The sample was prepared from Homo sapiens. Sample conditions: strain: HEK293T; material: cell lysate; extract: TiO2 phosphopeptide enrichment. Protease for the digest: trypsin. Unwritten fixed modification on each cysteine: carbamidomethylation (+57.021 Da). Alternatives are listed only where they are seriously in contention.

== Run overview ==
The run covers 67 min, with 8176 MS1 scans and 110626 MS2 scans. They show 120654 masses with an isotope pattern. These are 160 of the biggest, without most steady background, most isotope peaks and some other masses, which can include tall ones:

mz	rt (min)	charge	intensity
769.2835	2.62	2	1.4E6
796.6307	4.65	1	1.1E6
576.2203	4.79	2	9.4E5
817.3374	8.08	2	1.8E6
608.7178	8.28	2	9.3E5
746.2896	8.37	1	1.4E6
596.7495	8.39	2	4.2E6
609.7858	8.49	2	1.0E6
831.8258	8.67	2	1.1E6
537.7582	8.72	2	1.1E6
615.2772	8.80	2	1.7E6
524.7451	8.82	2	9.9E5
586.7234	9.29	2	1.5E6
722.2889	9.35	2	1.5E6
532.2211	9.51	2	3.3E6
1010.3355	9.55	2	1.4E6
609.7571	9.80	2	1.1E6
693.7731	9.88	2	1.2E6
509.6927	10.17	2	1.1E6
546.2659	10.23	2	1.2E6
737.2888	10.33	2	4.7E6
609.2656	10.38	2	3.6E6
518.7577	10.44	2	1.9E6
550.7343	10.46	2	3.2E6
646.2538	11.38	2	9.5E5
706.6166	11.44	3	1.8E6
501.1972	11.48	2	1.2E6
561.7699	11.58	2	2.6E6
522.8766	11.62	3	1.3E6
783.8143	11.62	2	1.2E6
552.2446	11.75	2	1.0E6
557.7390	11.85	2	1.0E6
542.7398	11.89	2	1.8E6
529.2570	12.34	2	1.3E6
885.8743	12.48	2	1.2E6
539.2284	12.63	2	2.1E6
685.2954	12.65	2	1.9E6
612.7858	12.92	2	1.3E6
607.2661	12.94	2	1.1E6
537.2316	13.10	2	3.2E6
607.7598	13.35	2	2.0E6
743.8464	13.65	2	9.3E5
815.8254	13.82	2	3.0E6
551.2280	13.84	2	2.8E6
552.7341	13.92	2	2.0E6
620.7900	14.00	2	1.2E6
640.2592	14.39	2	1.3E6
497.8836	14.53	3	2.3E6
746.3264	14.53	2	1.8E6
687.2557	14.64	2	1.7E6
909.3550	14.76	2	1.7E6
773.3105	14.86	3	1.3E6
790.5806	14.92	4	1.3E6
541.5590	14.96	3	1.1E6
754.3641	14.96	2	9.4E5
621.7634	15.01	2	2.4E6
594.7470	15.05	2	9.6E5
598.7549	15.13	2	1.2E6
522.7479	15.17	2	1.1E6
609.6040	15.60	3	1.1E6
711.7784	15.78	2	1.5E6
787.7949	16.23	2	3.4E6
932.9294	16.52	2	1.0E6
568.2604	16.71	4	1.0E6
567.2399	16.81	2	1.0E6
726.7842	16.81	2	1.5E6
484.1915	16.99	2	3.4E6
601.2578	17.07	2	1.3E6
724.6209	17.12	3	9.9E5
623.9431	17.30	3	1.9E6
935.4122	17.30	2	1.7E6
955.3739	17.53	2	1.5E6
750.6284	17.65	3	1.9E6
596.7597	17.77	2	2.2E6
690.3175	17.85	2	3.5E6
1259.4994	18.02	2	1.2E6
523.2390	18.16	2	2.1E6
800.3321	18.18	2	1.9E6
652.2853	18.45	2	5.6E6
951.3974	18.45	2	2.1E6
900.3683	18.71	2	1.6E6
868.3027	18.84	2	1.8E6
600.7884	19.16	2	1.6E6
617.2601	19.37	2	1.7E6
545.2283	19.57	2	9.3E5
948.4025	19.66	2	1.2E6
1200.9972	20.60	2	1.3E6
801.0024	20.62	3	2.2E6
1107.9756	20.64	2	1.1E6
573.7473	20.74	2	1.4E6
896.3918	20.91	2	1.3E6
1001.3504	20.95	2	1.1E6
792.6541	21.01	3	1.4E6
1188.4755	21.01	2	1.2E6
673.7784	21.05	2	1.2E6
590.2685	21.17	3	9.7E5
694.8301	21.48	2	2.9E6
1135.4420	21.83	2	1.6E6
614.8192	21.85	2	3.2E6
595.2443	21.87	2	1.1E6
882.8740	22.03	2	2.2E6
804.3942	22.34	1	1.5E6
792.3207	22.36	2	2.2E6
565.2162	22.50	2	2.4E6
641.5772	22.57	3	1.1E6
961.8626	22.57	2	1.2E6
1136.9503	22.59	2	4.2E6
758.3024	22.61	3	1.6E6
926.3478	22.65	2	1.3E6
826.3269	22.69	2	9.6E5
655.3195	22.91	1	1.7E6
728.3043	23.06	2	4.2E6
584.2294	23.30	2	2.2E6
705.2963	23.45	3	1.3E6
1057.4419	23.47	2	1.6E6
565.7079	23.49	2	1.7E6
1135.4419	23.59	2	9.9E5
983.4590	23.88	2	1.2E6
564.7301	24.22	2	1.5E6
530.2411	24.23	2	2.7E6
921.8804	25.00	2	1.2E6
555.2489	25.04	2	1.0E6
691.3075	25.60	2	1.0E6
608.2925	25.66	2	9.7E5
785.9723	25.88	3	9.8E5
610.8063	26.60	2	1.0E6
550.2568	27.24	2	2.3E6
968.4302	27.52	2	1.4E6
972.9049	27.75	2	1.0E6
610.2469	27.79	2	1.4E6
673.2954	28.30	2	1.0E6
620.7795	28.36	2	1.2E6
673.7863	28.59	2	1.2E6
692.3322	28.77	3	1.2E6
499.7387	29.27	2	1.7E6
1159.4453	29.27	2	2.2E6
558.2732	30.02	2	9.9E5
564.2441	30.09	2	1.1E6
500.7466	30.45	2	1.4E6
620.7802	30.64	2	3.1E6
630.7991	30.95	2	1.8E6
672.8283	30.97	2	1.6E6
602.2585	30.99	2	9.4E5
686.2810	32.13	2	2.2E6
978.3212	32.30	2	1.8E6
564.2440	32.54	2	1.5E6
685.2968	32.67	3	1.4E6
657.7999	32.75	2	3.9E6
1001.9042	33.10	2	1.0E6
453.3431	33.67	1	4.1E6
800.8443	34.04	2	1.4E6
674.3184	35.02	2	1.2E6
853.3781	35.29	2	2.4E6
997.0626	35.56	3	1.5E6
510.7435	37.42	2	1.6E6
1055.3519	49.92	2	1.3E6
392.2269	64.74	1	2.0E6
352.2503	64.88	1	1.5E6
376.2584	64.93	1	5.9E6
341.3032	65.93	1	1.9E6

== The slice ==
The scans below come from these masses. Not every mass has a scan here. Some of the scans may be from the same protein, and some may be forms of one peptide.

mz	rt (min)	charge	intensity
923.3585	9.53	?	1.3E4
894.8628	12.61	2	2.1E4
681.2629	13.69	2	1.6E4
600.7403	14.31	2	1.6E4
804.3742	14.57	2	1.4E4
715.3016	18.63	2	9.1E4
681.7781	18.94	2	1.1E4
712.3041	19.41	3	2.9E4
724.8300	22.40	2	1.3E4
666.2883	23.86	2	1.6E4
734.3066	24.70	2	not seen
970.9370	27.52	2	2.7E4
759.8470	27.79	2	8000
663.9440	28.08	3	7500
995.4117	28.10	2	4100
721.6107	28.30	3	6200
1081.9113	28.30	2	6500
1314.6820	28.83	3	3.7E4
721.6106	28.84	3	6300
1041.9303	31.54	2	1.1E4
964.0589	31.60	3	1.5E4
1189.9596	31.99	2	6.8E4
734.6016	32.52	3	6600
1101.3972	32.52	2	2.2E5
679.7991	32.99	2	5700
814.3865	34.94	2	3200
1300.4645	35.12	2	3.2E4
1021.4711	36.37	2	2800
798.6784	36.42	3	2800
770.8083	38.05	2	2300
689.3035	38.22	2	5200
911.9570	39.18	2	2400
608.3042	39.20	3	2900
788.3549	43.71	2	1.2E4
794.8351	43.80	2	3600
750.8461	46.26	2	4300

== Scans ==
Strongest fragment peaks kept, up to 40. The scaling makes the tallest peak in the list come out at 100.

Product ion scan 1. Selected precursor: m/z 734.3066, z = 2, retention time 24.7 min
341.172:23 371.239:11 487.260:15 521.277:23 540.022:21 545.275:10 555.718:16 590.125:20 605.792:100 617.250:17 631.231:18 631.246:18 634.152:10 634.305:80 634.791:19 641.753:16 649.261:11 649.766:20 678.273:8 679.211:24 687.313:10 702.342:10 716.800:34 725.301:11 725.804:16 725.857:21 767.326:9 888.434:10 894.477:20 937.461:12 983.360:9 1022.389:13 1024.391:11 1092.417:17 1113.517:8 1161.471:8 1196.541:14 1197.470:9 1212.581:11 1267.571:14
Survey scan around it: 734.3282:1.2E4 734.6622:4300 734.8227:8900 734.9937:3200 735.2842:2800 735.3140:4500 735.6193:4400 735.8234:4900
Interpreted peaks: {"521.277": "y4", "1022.389": "y7", "649.261": "y10(2+)", "1161.471": "b10", "1092.417": "y8-17", "725.301": "precursor-18(2+)", "725.804": "precursor-17(2+)"}
Candidate: GITSSEEY[Phospho]TLCK
Certainty: likely, 80%
Other contenders: GITS[Phospho]SEEYTLCK [long shot, 5%]
These differ only in where the modification sits.
Protein: Probable helicase with zinc finger domain (HELZ, P42694)
Looks chimeric with: SLGPPQGEEDSVPR/2 at m/z 734.36, with y3 371.239, y6 702.342, y10 1113.517, b12 1196.541

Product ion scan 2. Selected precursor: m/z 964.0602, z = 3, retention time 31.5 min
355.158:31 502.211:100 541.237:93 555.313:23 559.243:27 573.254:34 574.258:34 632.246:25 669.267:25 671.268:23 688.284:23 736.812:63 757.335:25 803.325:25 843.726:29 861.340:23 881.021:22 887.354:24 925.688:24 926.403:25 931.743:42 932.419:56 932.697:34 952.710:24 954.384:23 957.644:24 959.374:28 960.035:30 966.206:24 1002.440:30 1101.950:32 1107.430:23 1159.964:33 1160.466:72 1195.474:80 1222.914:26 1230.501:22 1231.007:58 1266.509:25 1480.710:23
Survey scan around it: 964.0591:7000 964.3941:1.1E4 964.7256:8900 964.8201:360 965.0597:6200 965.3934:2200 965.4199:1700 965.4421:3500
Interpreted peaks: {"541.237": "y9(2+)", "736.812": "y12(2+)", "1101.950": "y20(2+)", "1230.501": "y23(2+)", "573.254": "b6", "688.284": "b7", "1231.007": "y23(2+) M+1"}
Candidate: TEEAAADGGGGMQNEPLT[Phospho]PGY[Phospho]HGFPAR
Certainty: toss-up, 60%
Protein: Isoform 6 of RNA binding protein fox-1 homolog 2 (RBFOX2, O43251-6), if the peptide is right

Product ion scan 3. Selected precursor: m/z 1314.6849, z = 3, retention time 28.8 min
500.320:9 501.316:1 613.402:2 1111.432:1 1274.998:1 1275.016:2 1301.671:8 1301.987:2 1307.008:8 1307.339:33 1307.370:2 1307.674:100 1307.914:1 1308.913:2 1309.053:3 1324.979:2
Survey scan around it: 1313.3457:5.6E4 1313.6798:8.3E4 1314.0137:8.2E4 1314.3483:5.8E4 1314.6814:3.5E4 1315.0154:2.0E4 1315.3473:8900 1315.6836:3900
Interpreted peaks: no assignments
Candidate: no reliable match

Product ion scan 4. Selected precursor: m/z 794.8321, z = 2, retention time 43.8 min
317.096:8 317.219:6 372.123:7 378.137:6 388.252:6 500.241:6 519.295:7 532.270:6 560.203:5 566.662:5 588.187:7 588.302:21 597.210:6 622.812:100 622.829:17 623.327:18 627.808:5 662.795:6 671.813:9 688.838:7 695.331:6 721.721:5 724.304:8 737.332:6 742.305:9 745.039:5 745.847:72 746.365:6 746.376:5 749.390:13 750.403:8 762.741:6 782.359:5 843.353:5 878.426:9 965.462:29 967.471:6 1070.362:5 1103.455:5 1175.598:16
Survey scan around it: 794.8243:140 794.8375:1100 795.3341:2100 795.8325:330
Interpreted peaks: {"317.219": "y3", "388.252": "y4", "519.295": "y5", "749.390": "y7", "878.426": "y8", "965.462": "y9", "1175.598": "y11", "588.302": "y11(2+)", "671.813": "y12(2+)", "737.332": "y13(2+)", "1070.362": "b9", "622.812": "y12-98(2+)", "662.795": "y12-18(2+)", "742.305": "b7-98", "843.353": "b8-98", "1103.455": "b10-98", "745.847": "precursor-98(2+)"}
Candidate: DMS[Phospho]PLSETEMALGK
Certainty: near certain, 99%
Protein: Microtubule-associated protein 4 (MAP4, P27816)

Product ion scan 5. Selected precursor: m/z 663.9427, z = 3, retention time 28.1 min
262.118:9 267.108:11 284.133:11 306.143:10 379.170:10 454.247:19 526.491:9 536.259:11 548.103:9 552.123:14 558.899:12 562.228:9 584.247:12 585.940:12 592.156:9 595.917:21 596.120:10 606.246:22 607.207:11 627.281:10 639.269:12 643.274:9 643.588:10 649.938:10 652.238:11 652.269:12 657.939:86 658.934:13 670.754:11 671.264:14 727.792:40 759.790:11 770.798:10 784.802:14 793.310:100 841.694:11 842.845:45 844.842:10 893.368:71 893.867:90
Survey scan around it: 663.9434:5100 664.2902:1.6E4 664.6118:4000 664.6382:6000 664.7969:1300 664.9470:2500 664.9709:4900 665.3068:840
Interpreted peaks: {"284.133": "y2", "454.247": "y4", "606.246": "y9(2+)", "670.754": "y10(2+)", "727.792": "y11(2+)", "793.310": "y12(2+)", "842.845": "y13(2+)", "562.228": "y13(3+)", "595.917": "y14(3+)", "306.143": "b3", "536.259": "b5", "893.368": "b8", "267.108": "y2-17", "784.802": "y12-17(2+)", "759.790": "b12-18(2+)", "844.842": "b14-18(2+)", "657.939": "precursor-18(3+)"}
Candidate: GFTVMNENERY[Phospho]DAVQH
Certainty: near certain, 99%
Protein: Choline-phosphate cytidylyltransferase A (PCYT1A, P49585)

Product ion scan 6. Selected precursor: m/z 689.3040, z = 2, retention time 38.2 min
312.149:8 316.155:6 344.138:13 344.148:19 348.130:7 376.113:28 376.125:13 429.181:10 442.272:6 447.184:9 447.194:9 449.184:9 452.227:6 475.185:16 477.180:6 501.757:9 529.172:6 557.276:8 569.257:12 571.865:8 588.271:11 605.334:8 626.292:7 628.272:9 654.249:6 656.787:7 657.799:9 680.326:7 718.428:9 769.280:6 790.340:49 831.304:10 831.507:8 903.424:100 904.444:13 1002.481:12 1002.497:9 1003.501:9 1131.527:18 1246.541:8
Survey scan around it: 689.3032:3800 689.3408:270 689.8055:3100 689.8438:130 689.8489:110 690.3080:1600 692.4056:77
Interpreted peaks: {"790.340": "y6", "903.424": "y7", "1002.497": "y8", "501.757": "y8(2+)", "1131.527": "y9", "1246.541": "y10", "376.113": "b3", "475.185": "b4", "588.271": "b5", "831.304": "b6", "442.272": "y4-18", "557.276": "y9-18(2+)", "447.194": "a4", "344.148": "DEV internal", "1003.501": "y8 M+1"}
Candidate: MDEVLY[Phospho]SIAEK
Certainty: near certain, 99%
Protein: Thioredoxin-like protein 4A (TXNL4A, P83876)

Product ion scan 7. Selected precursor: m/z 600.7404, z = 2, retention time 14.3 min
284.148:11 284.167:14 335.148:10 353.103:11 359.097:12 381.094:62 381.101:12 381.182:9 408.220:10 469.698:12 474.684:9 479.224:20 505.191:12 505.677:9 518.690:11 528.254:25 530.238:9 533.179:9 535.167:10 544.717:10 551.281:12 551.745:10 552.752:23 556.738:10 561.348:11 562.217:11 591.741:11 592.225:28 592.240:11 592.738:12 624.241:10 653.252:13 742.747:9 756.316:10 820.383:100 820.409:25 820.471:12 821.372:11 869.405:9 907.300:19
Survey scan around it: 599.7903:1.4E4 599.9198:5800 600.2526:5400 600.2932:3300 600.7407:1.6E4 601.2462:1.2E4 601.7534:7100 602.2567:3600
Interpreted peaks: {"408.220": "y3", "820.383": "y7", "479.224": "y8(2+)", "381.094": "b2", "535.167": "b4", "907.300": "b7", "353.103": "a2", "551.745": "precursor-98(2+)", "591.741": "precursor-18(2+)", "592.225": "precursor-17(2+)", "592.240": "precursor-18(2+) M+1", "592.738": "precursor-18(2+) M+2"}
Candidate: Y[Phospho]HPGEENFK
Certainty: near certain, 99%
Protein: Zinc fingers and homeoboxes protein 1 (ZHX1, Q9UKY1)

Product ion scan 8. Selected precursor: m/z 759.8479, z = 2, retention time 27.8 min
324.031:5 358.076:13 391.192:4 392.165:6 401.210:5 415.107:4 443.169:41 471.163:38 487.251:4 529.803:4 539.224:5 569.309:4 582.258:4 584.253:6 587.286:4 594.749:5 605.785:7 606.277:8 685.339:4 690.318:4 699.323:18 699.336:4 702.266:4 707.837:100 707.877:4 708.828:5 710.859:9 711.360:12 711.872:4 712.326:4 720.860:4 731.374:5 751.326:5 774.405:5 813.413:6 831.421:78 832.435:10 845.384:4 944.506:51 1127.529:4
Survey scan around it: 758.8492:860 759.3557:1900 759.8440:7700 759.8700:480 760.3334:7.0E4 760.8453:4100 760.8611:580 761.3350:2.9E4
Interpreted peaks: {"401.210": "y3", "845.384": "y7", "1127.529": "y10", "392.165": "b3", "605.785": "y11-98(2+)", "710.859": "precursor-98(2+)", "751.326": "precursor-17(2+)", "711.360": "precursor-98(2+) M+1"}
Candidate: PLT[Phospho]PQGDELSEPR
Certainty: long shot, 25%
Protein: Ubiquitin carboxyl-terminal hydrolase 32 (USP32, Q8NFA0), if the peptide is right

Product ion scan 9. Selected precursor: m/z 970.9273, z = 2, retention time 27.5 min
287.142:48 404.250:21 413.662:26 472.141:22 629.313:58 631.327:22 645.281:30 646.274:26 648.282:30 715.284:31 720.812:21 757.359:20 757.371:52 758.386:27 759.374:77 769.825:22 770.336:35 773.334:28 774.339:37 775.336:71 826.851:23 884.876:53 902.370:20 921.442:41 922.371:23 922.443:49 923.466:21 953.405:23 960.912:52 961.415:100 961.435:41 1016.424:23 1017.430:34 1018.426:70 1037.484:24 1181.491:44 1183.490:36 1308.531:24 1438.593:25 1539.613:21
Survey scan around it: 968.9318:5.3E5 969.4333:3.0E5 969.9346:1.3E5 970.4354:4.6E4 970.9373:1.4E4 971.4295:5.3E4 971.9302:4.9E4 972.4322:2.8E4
Interpreted peaks: no assignments
Candidate: no reliable match

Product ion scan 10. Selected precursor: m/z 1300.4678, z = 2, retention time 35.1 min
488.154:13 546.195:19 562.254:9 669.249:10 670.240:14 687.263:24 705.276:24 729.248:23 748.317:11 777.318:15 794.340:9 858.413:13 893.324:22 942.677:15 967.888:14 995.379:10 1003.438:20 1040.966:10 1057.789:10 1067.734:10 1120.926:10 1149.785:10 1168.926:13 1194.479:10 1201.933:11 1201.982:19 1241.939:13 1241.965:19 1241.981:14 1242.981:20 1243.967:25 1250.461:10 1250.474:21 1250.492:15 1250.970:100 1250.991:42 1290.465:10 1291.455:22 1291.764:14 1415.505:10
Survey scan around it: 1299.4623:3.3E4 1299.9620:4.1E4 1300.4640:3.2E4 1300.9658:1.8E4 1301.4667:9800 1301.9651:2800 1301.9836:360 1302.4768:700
Interpreted peaks: {"562.254": "y4", "729.248": "y5", "705.276": "b6", "1003.438": "b9", "794.340": "y6-98", "687.263": "b6-18", "1250.474": "precursor-98(2+)", "1290.465": "precursor-18(2+)", "1250.970": "precursor-98(2+) M+1"}
Candidate: EMDESLANLS[Phospho]EDEYYS[Phospho]EEER picked at isotope +2
Certainty: toss-up, 50%
Other contenders: EMDESLANLSEDEY[Phospho]YS[Phospho]EEER picked at isotope +2 [long shot, 25%]; EMDESLANLSEDEYY[Phospho]S[Phospho]EEER picked at isotope +2 [long shot, 5%]
These differ only in where the modification sits.
Protein: Lysine-specific histone demethylase 1A (KDM1A, O60341)

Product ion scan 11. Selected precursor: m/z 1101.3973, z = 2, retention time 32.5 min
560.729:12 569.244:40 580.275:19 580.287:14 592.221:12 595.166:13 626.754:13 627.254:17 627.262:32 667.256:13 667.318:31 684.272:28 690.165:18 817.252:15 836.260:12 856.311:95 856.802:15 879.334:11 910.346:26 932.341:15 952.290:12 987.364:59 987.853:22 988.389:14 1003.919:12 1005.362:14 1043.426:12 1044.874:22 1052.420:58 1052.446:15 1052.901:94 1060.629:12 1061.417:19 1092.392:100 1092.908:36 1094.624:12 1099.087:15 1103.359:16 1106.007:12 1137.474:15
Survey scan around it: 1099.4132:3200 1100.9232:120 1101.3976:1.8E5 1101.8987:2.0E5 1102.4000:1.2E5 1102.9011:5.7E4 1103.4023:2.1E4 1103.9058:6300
Interpreted peaks: {"580.287": "y6", "667.318": "y7", "910.346": "y8", "1137.474": "y10", "569.244": "y10(2+)", "626.754": "y11(2+)", "684.272": "y12(2+)", "856.311": "y14(2+)", "987.364": "y16(2+)", "1044.874": "y17(2+)", "592.221": "b5", "560.729": "y10-17(2+)", "817.252": "b6-18", "1052.420": "precursor-98(2+)", "1092.392": "precursor-18(2+)", "627.254": "y11(2+) M+1"}
Candidate: [Acetyl]-ADFDTY[Phospho]DDRAY[Phospho]SSFGGGR
Certainty: very likely, 95%
Protein: Eukaryotic translation initiation factor 4H (EIF4H, Q15056)

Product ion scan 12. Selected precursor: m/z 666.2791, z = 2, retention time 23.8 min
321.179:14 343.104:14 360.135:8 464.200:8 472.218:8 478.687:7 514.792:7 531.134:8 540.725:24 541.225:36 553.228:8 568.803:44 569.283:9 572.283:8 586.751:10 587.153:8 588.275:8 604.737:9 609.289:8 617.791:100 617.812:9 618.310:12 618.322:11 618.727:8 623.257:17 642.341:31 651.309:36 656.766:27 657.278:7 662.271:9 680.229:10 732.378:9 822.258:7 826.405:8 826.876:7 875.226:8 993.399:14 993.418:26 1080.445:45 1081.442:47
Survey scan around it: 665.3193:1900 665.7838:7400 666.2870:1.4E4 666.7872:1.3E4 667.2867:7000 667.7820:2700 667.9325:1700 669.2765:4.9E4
Interpreted peaks: {"321.179": "y3", "651.309": "y6", "993.418": "y8", "1080.445": "y9", "540.725": "y9(2+)", "680.229": "b5", "732.378": "y7-18", "822.258": "b6-18", "656.766": "precursor-18(2+)", "541.225": "y9(2+) M+1", "1081.442": "y9 M+1"}
Candidate: SYSY[Phospho]VCGISSK picked at isotope +1
Certainty: toss-up, 45%
Protein: GMP synthase [glutamine-hydrolyzing] (GMPS, P49915), if the peptide is right

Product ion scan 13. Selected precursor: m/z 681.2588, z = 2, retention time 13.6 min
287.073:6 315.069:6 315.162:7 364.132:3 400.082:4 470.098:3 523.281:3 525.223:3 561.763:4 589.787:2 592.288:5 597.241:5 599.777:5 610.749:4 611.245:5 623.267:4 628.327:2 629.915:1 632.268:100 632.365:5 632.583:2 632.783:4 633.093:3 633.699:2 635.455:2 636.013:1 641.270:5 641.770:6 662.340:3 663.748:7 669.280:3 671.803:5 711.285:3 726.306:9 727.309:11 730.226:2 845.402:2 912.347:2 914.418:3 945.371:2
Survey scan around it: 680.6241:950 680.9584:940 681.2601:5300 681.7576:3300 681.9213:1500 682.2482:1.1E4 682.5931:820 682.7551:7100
Interpreted peaks: {"669.280": "y6", "726.306": "y7", "315.069": "b2", "628.327": "y7-98", "945.371": "b9-18", "287.073": "a2", "632.268": "precursor-98(2+)"}
Candidate: AY[Phospho]SSFGGGRGS[Phospho]R
Certainty: likely, 80%
Protein: Eukaryotic translation initiation factor 4H (EIF4H, Q15056), if the peptide is right

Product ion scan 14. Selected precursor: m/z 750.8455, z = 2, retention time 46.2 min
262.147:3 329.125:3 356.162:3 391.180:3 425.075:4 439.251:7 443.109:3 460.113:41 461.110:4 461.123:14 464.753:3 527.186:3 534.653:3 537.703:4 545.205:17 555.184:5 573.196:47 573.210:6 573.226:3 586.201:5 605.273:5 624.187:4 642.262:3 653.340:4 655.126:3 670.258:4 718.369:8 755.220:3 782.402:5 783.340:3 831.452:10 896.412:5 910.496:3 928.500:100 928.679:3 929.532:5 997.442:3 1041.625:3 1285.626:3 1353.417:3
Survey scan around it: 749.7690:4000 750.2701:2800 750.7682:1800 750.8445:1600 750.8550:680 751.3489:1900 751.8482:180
Interpreted peaks: {"391.180": "y3", "605.273": "y5", "718.369": "y6", "831.452": "y7", "928.500": "y8", "464.753": "y8(2+)", "460.113": "b3", "573.196": "b4", "670.258": "b5", "783.340": "b6", "896.412": "b7", "910.496": "y8-18", "555.184": "b4-18", "545.205": "a4"}
Candidate: TDY[Phospho]IPLLDVDEK
Certainty: near certain, 99%
Protein: Microtubule-associated protein 4 (MAP4, P27816)

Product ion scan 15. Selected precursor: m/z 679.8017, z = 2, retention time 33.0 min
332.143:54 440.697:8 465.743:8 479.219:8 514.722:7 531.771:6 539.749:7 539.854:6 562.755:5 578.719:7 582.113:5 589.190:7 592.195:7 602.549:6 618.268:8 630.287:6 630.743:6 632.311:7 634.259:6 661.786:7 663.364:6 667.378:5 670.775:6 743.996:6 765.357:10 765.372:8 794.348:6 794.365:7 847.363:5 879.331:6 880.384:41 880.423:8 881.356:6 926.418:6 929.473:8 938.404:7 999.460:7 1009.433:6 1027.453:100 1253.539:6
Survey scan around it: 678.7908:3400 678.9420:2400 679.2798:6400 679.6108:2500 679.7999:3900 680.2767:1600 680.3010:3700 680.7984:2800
Interpreted peaks: {"332.143": "y3", "479.219": "y4", "794.348": "y7", "765.357": "b7", "880.384": "b8", "440.697": "b8(2+)", "1027.453": "b9", "562.755": "b10(2+)", "1253.539": "b11", "634.259": "b6-18", "667.378": "b7-98", "929.473": "b9-98", "1009.433": "b9-18", "618.268": "b11-18(2+)", "999.460": "a9"}
Candidate: KTS[Phospho]PASLDFPES
Certainty: very likely, 85%
Other contenders: KT[Phospho]SPASLDFPES [long shot, 10%]
These differ only in where the modification sits.
Protein: Chromosome alignment-maintaining phosphoprotein 1 (CHAMP1, Q96JM3)

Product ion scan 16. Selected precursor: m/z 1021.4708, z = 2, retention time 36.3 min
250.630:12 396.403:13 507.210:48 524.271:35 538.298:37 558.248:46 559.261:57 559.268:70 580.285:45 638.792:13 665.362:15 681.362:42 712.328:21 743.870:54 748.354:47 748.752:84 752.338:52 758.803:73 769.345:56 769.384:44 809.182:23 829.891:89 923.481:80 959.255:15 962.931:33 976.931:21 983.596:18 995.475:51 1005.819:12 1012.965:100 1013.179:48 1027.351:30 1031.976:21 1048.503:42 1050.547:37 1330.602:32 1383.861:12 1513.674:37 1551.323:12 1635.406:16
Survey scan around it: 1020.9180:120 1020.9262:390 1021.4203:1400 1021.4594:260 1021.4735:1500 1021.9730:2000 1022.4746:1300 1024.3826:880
Interpreted peaks: {"538.298": "y4", "1048.503": "y8", "1330.602": "y11", "558.248": "b7", "712.328": "b9", "769.345": "b10", "1012.965": "precursor-17(2+)"}
Candidate: EGAGAATGPGPQPGLY[Phospho]SYIR
Certainty: very likely, 85%
Protein: tRNA (uracil-5-)-methyltransferase homolog A (TRMT2A, Q8IZ69)

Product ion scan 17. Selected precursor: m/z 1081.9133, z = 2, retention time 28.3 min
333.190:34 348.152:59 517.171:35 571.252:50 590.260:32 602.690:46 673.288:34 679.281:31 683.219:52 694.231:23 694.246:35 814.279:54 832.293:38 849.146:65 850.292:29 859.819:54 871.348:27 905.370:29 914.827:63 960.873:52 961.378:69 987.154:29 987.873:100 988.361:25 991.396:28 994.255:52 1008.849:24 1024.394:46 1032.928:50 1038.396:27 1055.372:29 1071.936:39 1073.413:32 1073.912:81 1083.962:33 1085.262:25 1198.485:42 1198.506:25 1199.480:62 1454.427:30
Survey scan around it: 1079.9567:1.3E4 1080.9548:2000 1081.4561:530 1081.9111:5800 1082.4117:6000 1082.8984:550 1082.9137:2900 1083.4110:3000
Interpreted peaks: {"333.190": "y2", "871.348": "y6", "1198.485": "y9", "814.279": "y12(2+)", "987.873": "y15(2+)", "1038.396": "y16(2+)", "850.292": "b7", "1008.849": "b16(2+)", "832.293": "b7-18", "1032.928": "precursor-98(2+)", "1073.413": "precursor-17(2+)", "348.152": "PYS internal", "1199.480": "y9 M+1"}
Candidate: STPYSAY[Phospho]DPETY[Phospho]TGHWK
Certainty: toss-up, 45%
Other contenders: STPY[Phospho]SAYDPETY[Phospho]TGHWK [long shot, 35%]; STPYS[Phospho]AYDPETY[Phospho]TGHWK [long shot, 5%]
These differ only in where the modification sits.
Protein: tRNA (uracil-5-)-methyltransferase homolog A (TRMT2A, Q8IZ69)

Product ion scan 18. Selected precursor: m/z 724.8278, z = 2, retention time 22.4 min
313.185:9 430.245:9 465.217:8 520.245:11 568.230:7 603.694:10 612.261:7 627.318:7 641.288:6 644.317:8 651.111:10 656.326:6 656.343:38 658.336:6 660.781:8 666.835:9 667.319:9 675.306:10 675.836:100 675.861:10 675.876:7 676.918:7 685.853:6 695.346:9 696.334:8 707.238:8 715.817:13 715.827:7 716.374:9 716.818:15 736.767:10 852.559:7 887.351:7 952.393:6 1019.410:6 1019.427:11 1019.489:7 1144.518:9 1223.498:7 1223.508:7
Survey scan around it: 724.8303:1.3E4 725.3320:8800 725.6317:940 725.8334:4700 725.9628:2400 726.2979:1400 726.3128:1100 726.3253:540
Interpreted peaks: {"430.245": "y3", "656.343": "y5", "952.393": "y7", "1223.498": "y10", "612.261": "y10(2+)", "660.781": "y11(2+)", "313.185": "b3", "1019.410": "b9", "695.346": "b7-98", "675.836": "precursor-98(2+)", "715.817": "precursor-18(2+)"}
Candidate: KPSPSES[Phospho]PEPWK
Certainty: likely, 75%
Other contenders: KPSPS[Phospho]ESPEPWK [long shot, 15%]; KPS[Phospho]PSESPEPWK [long shot, 5%]
These differ only in where the modification sits.
Protein: Chromosome alignment-maintaining phosphoprotein 1 (CHAMP1, Q96JM3)

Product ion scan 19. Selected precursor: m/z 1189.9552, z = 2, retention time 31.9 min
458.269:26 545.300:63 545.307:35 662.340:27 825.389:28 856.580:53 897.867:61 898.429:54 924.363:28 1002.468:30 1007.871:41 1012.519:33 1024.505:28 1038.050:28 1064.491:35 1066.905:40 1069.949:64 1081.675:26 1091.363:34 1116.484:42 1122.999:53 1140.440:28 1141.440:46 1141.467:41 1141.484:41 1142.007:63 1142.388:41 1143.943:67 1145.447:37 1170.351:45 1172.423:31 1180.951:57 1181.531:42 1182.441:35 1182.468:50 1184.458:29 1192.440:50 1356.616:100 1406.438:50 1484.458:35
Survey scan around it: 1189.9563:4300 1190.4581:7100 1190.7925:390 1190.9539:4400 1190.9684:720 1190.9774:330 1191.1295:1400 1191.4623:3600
Interpreted peaks: no assignments
Candidate: no peptide assigned

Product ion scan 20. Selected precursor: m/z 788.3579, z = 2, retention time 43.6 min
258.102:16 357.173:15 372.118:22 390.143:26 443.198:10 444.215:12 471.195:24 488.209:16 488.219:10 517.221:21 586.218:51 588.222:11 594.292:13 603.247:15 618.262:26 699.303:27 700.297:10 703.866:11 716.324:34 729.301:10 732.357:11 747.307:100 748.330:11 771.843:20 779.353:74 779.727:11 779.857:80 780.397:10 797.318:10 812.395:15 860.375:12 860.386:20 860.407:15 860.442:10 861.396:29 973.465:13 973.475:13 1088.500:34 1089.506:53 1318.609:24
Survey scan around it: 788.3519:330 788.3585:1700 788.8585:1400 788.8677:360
Interpreted peaks: {"517.221": "y3", "618.262": "y4", "747.307": "y5", "860.386": "y6", "973.475": "y7", "1088.500": "y8", "594.292": "y9(2+)", "1318.609": "y10", "488.219": "b4", "603.247": "b5", "716.324": "b6", "729.301": "y5-18", "372.118": "b3-17", "471.195": "b4-17", "586.218": "b5-17", "699.303": "b6-17", "812.395": "b7-17", "779.353": "precursor-18(2+)", "779.857": "precursor-17(2+)"}
Candidate: QEMVDIIETVY[Phospho]R
Certainty: near certain, 99%
Protein: Thioredoxin-like protein 4A (TXNL4A, P83876)

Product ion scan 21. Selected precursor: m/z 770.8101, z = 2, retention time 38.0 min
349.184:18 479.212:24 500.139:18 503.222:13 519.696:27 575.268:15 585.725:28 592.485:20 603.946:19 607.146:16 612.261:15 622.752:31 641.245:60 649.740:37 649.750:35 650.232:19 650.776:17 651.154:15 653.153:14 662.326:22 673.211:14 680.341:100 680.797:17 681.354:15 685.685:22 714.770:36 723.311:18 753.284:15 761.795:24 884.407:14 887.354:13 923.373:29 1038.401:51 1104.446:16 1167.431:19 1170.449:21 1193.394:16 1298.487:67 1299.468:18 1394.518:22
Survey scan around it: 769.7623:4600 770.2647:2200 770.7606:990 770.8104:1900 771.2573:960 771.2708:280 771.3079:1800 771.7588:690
Interpreted peaks: {"349.184": "y3", "680.341": "y6", "923.373": "y7", "1038.401": "y8", "519.696": "y8(2+)", "1167.431": "y9", "1298.487": "y10", "649.750": "y10(2+)", "503.222": "b4", "1394.518": "b11", "662.326": "y6-18", "641.245": "y10-17(2+)", "761.795": "precursor-18(2+)"}
Candidate: LEMEDY[Phospho]PSFMAK
Certainty: near certain, 99%
Protein: Protein AATF (AATF, Q9NY61)

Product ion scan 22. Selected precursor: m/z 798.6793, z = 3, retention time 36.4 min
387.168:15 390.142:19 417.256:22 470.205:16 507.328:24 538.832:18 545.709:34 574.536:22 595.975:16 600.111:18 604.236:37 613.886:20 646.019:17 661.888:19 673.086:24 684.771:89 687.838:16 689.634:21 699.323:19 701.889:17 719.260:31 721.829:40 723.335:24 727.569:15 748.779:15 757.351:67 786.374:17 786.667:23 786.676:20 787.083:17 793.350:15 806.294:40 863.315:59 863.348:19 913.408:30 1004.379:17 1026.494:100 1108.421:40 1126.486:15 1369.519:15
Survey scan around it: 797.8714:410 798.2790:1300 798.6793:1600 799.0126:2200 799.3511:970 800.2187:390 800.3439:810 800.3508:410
Interpreted peaks: {"390.142": "y2", "604.236": "y4", "719.260": "y5", "806.294": "y6", "863.315": "y7", "1108.421": "y10", "684.771": "y12(2+)", "913.408": "b8", "1026.494": "b9", "545.709": "y10-18(2+)", "721.829": "b13-18(2+)", "757.351": "b14-18(2+)"}
Candidate: IDFVAHDDIPYSSAGSDDVY[Phospho]K
Certainty: very likely, 90%
Protein: Choline-phosphate cytidylyltransferase A (PCYT1A, P49585) (or a close relative)

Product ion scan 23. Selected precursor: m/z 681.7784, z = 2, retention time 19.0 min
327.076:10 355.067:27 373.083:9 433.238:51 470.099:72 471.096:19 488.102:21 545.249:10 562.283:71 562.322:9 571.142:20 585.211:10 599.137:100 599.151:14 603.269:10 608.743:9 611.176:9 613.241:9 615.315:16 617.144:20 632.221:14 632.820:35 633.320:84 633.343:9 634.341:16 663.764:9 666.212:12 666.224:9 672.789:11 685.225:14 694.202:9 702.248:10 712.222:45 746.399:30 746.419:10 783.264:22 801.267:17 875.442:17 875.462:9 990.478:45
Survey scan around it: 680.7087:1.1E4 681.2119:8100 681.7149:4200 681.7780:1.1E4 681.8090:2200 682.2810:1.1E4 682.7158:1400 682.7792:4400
Interpreted peaks: {"433.238": "y4", "562.283": "y5", "633.320": "y6", "746.399": "y7", "875.442": "y8", "990.478": "y9", "373.083": "b2", "488.102": "b3", "617.144": "b4", "801.267": "b6", "545.249": "y5-17", "615.315": "y6-18", "608.743": "y10-17(2+)", "355.067": "b2-18", "470.099": "b3-18", "599.137": "b4-18", "712.222": "b5-18", "783.264": "b6-18"}
Candidate: EY[Phospho]DELAETQGK
Certainty: near certain, 99%
Protein: Lysine-specific histone demethylase 1A (KDM1A, O60341)

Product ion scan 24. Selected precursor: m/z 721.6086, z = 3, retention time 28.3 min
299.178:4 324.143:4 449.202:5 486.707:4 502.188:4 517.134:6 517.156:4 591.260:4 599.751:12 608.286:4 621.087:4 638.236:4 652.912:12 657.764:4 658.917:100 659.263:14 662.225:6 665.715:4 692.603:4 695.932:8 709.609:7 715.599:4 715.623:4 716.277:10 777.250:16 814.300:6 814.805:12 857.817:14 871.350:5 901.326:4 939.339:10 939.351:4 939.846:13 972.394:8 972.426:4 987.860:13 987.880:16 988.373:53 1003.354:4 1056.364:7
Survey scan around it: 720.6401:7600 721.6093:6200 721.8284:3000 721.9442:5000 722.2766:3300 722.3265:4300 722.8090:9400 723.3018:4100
Interpreted peaks: {"871.350": "y6", "972.394": "y7", "486.707": "y7(2+)", "599.751": "y9(2+)", "814.300": "y12(2+)", "857.817": "y13(2+)", "939.339": "y14(2+)", "987.880": "y15(2+)", "658.917": "y15(3+)", "692.603": "y16(3+)", "449.202": "b4", "715.599": "precursor-18(3+)", "814.805": "y12(2+) M+1", "939.846": "y14(2+) M+1"}
Candidate: STPYSAY[Phospho]DPETY[Phospho]TGHWK
Certainty: very likely, 90%
Protein: tRNA (uracil-5-)-methyltransferase homolog A (TRMT2A, Q8IZ69)

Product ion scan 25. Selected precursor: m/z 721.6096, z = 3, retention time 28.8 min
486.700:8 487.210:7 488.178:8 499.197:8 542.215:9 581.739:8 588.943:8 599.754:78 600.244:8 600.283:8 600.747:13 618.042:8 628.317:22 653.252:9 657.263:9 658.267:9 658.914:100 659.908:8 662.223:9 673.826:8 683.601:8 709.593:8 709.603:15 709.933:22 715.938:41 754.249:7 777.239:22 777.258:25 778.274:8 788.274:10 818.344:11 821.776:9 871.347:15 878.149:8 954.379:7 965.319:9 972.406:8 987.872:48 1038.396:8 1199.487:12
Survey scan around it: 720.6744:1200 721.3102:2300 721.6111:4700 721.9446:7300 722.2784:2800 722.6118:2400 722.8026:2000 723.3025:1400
Interpreted peaks: {"628.317": "y5", "871.347": "y6", "972.406": "y7", "486.700": "y7(2+)", "599.754": "y9(2+)", "657.263": "y10(2+)", "987.872": "y15(2+)", "658.914": "y15(3+)", "1038.396": "y16(2+)", "965.319": "b8", "954.379": "y7-18", "542.215": "y8-18(2+)", "715.938": "precursor-17(3+)", "662.223": "PY[Phospho]SAY internal"}
Candidate: STPY[Phospho]SAYDPETY[Phospho]TGHWK
Certainty: toss-up, 45%
Other contenders: STPYSAY[Phospho]DPETY[Phospho]TGHWK [toss-up, 40%]; STPYS[Phospho]AYDPETY[Phospho]TGHWK [long shot, 5%]
These differ only in where the modification sits.
Protein: tRNA (uracil-5-)-methyltransferase homolog A (TRMT2A, Q8IZ69)

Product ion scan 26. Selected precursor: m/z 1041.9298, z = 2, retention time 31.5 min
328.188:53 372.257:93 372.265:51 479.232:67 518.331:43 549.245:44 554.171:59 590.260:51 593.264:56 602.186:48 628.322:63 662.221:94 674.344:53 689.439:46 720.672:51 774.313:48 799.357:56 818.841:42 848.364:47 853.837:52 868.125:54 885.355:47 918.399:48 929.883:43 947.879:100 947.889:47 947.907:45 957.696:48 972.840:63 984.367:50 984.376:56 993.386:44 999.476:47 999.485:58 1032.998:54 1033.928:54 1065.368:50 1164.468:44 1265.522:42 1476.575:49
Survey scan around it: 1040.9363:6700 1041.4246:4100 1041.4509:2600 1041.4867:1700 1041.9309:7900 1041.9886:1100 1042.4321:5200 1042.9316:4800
Interpreted peaks: {"628.322": "y5", "1476.575": "y11", "774.313": "y12(2+)", "947.889": "y15(2+)", "885.355": "b8"}
Candidate: STPYSAYDPETY[Phospho]TGHWK
Certainty: likely, 70%
Other contenders: STPYSAY[Phospho]DPETYTGHWK [long shot, 10%]; STPYSAYDPET[Phospho]YTGHWK [long shot, 5%]
These differ only in where the modification sits.
Protein: tRNA (uracil-5-)-methyltransferase homolog A (TRMT2A, Q8IZ69)

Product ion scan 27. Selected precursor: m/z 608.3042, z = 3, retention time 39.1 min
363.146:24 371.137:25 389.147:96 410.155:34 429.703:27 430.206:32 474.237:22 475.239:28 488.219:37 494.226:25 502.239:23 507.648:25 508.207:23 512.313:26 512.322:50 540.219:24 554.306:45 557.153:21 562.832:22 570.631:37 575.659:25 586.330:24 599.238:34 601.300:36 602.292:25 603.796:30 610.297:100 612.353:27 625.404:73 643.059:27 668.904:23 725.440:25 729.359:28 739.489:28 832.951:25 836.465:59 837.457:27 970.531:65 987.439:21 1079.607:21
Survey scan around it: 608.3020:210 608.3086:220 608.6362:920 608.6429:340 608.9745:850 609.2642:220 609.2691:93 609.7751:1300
Interpreted peaks: {"610.297": "y5", "836.465": "y7", "389.147": "b3", "502.239": "b4", "601.300": "b5", "729.359": "b6", "987.439": "b8", "512.322": "y5-98", "625.404": "y6-98", "612.353": "y11-98(2+)", "668.904": "y12-98(2+)", "725.440": "y13-98(2+)", "371.137": "b3-18", "474.237": "a4", "602.292": "precursor-18(3+)"}
Candidate: CDILVQEELLAS[Phospho]PKK
Certainty: near certain, 99%
Protein: Chromosome alignment-maintaining phosphoprotein 1 (CHAMP1, Q96JM3)

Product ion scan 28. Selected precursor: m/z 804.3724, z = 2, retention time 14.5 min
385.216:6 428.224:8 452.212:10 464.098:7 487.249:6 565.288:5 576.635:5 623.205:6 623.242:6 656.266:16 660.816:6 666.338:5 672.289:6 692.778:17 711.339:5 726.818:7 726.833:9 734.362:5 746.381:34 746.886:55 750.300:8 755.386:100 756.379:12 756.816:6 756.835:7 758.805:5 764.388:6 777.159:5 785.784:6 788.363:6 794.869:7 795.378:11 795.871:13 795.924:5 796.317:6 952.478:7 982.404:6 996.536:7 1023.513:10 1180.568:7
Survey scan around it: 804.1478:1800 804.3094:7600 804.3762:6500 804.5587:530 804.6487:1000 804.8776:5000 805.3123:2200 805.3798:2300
Interpreted peaks: {"656.266": "y6", "428.224": "b4", "711.339": "b7", "952.478": "b10", "1023.513": "b11", "487.249": "y5-98", "755.386": "precursor-98(2+)", "795.378": "precursor-18(2+)"}
Candidate: AAERPGEAAVASS[Phospho]PSK
Certainty: long shot, 35%
Other contenders: AAERPGEAAVASSPS[Phospho]K [long shot, 15%]; AAERPGEAAVAS[Phospho]SPSK [long shot, 15%]
These differ only in where the modification sits.
Protein: Myristoylated alanine-rich C-kinase substrate (MARCKS, P29966), if the peptide is right

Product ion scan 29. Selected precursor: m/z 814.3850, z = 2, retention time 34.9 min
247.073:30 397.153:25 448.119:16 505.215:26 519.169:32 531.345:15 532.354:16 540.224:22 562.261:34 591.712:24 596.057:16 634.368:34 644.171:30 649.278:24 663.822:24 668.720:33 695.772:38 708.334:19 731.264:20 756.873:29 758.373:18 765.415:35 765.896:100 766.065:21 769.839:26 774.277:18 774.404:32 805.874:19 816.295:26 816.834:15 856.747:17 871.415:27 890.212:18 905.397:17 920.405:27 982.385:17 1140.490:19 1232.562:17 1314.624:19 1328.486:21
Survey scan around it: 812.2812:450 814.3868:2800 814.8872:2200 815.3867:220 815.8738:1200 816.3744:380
Interpreted peaks: {"531.345": "y5", "756.873": "y13(2+)", "247.073": "b2", "982.385": "b8", "805.874": "precursor-17(2+)"}
Candidate: DMES[Phospho]PTKLDVTLAK
Certainty: toss-up, 45%
Other contenders: DMESPT[Phospho]KLDVTLAK [toss-up, 40%]
These differ only in where the modification sits.
Protein: Microtubule-associated protein 4 (MAP4, P27816)

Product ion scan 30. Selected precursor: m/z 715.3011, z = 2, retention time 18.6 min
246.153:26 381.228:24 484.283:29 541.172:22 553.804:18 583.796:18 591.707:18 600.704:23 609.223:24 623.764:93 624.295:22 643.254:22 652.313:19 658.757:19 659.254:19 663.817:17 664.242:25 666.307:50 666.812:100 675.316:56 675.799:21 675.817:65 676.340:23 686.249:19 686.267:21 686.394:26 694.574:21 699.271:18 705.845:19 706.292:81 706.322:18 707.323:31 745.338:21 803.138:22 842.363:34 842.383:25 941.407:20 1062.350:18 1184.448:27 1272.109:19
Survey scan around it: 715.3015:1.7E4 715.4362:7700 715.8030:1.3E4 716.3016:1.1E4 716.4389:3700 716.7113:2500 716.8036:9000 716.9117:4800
Interpreted peaks: {"246.153": "y2", "609.223": "y8(2+)", "658.757": "y9(2+)", "484.283": "b4", "941.407": "b7", "1184.448": "b8", "686.249": "y5-17", "600.704": "y8-17(2+)", "666.307": "precursor-98(2+)", "706.292": "precursor-18(2+)", "659.254": "y9(2+) M+1"}
Candidate: IVRDY[Phospho]DVY[Phospho]AR
Certainty: near certain, 99%
Protein: Choline-phosphate cytidylyltransferase A (PCYT1A, P49585) (or a close relative)

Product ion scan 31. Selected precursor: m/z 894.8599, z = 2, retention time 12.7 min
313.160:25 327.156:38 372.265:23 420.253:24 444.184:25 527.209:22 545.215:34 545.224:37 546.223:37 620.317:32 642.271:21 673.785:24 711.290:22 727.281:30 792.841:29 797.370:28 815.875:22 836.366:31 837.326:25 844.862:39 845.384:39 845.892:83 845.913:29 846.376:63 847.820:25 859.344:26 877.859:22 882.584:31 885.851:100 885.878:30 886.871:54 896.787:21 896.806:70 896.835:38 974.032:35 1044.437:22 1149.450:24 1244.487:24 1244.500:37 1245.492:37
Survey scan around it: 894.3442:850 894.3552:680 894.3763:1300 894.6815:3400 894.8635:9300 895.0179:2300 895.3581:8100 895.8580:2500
Interpreted peaks: {"372.265": "y3", "1244.500": "y10", "859.344": "y15(2+)", "545.224": "b6", "642.271": "b7", "527.209": "b6-18", "711.290": "b8-98", "885.851": "precursor-18(2+)"}
Candidate: AEDGATPS[Phospho]PSNET[Phospho]PKK
Certainty: toss-up, 40%
Other contenders: AEDGATPSPS[Phospho]NET[Phospho]PKK [long shot, 30%]; AEDGATPS[Phospho]PS[Phospho]NETPKK [long shot, 20%]
These differ only in where the modification sits.
Protein: Myristoylated alanine-rich C-kinase substrate (MARCKS, P29966)

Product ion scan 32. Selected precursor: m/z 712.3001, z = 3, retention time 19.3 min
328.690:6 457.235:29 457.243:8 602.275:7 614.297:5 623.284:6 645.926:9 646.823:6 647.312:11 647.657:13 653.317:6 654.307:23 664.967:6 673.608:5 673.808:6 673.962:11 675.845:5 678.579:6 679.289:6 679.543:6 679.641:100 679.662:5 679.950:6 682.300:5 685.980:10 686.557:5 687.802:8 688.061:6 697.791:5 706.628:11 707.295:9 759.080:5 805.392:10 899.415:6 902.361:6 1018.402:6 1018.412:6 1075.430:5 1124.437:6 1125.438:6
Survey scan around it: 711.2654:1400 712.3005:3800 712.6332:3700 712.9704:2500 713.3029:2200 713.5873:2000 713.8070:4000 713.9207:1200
Interpreted peaks: {"328.690": "y5(2+)", "457.235": "y7(2+)", "654.307": "y10(2+)", "902.361": "y14(2+)", "1018.412": "y16(2+)", "1124.437": "b10-98", "679.641": "precursor-98(3+)", "706.628": "precursor-17(3+)", "1125.438": "b10-98 M+1"}
Candidate: VTMEEAS[Phospho]RGT[Phospho]PCERPVR
Certainty: very likely, 85%
Other contenders: VT[Phospho]MEEASRGT[Phospho]PCERPVR [long shot, 5%]
These differ only in where the modification sits.
Protein: Choline-phosphate cytidylyltransferase A (PCYT1A, P49585)

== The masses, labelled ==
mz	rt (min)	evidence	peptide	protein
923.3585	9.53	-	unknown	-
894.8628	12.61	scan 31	AEDGATPS[Phospho]PSNET[Phospho]PKK (site uncertain)	MARCKS
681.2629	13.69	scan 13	AY[Phospho]SSFGGGRGS[Phospho]R (uncertain)	EIF4H, if the peptide is right
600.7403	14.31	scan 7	Y[Phospho]HPGEENFK	ZHX1
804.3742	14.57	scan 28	AAERPGEAAVASS[Phospho]PSK (only a guess)	MARCKS, if the peptide is right
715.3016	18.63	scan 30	IVRDY[Phospho]DVY[Phospho]AR	PCYT1A (or a close relative)
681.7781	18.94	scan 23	EY[Phospho]DELAETQGK	KDM1A
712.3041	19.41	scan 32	VTMEEAS[Phospho]RGT[Phospho]PCERPVR (site uncertain)	PCYT1A
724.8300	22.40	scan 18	KPSPSES[Phospho]PEPWK (site uncertain)	CHAMP1
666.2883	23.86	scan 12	SYSY[Phospho]VCGISSK picked at isotope +1 (only a guess)	GMPS, if the peptide is right
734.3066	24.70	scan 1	GITSSEEY[Phospho]TLCK (site uncertain)	HELZ
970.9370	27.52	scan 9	unknown	-
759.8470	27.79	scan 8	PLT[Phospho]PQGDELSEPR (only a guess)	USP32, if the peptide is right
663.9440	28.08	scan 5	GFTVMNENERY[Phospho]DAVQH	PCYT1A
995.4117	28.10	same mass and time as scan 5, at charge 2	GFTVMNENERY[Phospho]DAVQH	PCYT1A
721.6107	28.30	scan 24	STPYSAY[Phospho]DPETY[Phospho]TGHWK	TRMT2A
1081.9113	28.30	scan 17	STPYSAY[Phospho]DPETY[Phospho]TGHWK (site uncertain)	TRMT2A
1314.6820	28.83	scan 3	unknown	-
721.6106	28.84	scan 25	STPY[Phospho]SAYDPETY[Phospho]TGHWK (site uncertain)	TRMT2A
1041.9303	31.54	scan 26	STPYSAYDPETY[Phospho]TGHWK (site uncertain)	TRMT2A
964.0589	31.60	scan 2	TEEAAADGGGGMQNEPLT[Phospho]PGY[Phospho]HGFPAR (uncertain)	RBFOX2, if the peptide is right
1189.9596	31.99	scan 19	unknown	-
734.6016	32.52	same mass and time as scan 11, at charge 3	[Acetyl]-ADFDTY[Phospho]DDRAY[Phospho]SSFGGGR	EIF4H
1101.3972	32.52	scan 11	[Acetyl]-ADFDTY[Phospho]DDRAY[Phospho]SSFGGGR	EIF4H
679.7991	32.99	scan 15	KTS[Phospho]PASLDFPES (site uncertain)	CHAMP1
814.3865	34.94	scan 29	DMES[Phospho]PTKLDVTLAK (site uncertain)	MAP4
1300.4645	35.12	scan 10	EMDESLANLS[Phospho]EDEYYS[Phospho]EEER picked at isotope +2 (site uncertain)	KDM1A
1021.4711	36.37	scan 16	EGAGAATGPGPQPGLY[Phospho]SYIR	TRMT2A
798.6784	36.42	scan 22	IDFVAHDDIPYSSAGSDDVY[Phospho]K	PCYT1A (or a close relative)
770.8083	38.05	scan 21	LEMEDY[Phospho]PSFMAK	AATF
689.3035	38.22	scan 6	MDEVLY[Phospho]SIAEK	TXNL4A
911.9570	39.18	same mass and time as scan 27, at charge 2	CDILVQEELLAS[Phospho]PKK	CHAMP1
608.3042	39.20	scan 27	CDILVQEELLAS[Phospho]PKK	CHAMP1
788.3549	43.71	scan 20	QEMVDIIETVY[Phospho]R	TXNL4A
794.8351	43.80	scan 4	DMS[Phospho]PLSETEMALGK	MAP4
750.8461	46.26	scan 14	TDY[Phospho]IPLLDVDEK	MAP4

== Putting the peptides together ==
- Scans 4, 14 and 29: 3 peptides of Microtubule-associated protein 4 (MAP4, P27816). These scans cover residues 45-56, 277-290 and 505-518 of its 1152 residues.
- Scans 5, 22, 30 and 32: 4 peptides of Choline-phosphate cytidylyltransferase A (PCYT1A, P49585). These scans cover residues 62-78, 123-138, 163-183 and 209-218 of its 367 residues. 2 of the peptides could also come from a close relative.
- Scans 6 and 20: 2 peptides of Thioredoxin-like protein 4A (TXNL4A, P83876). These scans cover residues 41-51 and 110-121 of its 142 residues.
- Scans 10 and 23: 2 peptides of Lysine-specific histone demethylase 1A (KDM1A, O60341). These scans cover residues 122-141 and 493-503 of its 852 residues.
- Scans 15, 18 and 27: 3 peptides of Chromosome alignment-maintaining phosphoprotein 1 (CHAMP1, Q96JM3). These scans cover residues 280-291, 457-468 and 592-606 of its 812 residues.
- Scans 16, 17, 24, 25 and 26: 2 peptides of tRNA (uracil-5-)-methyltransferase homolog A (TRMT2A, Q8IZ69). These scans cover residues 45-64 and 298-314 of its 625 residues.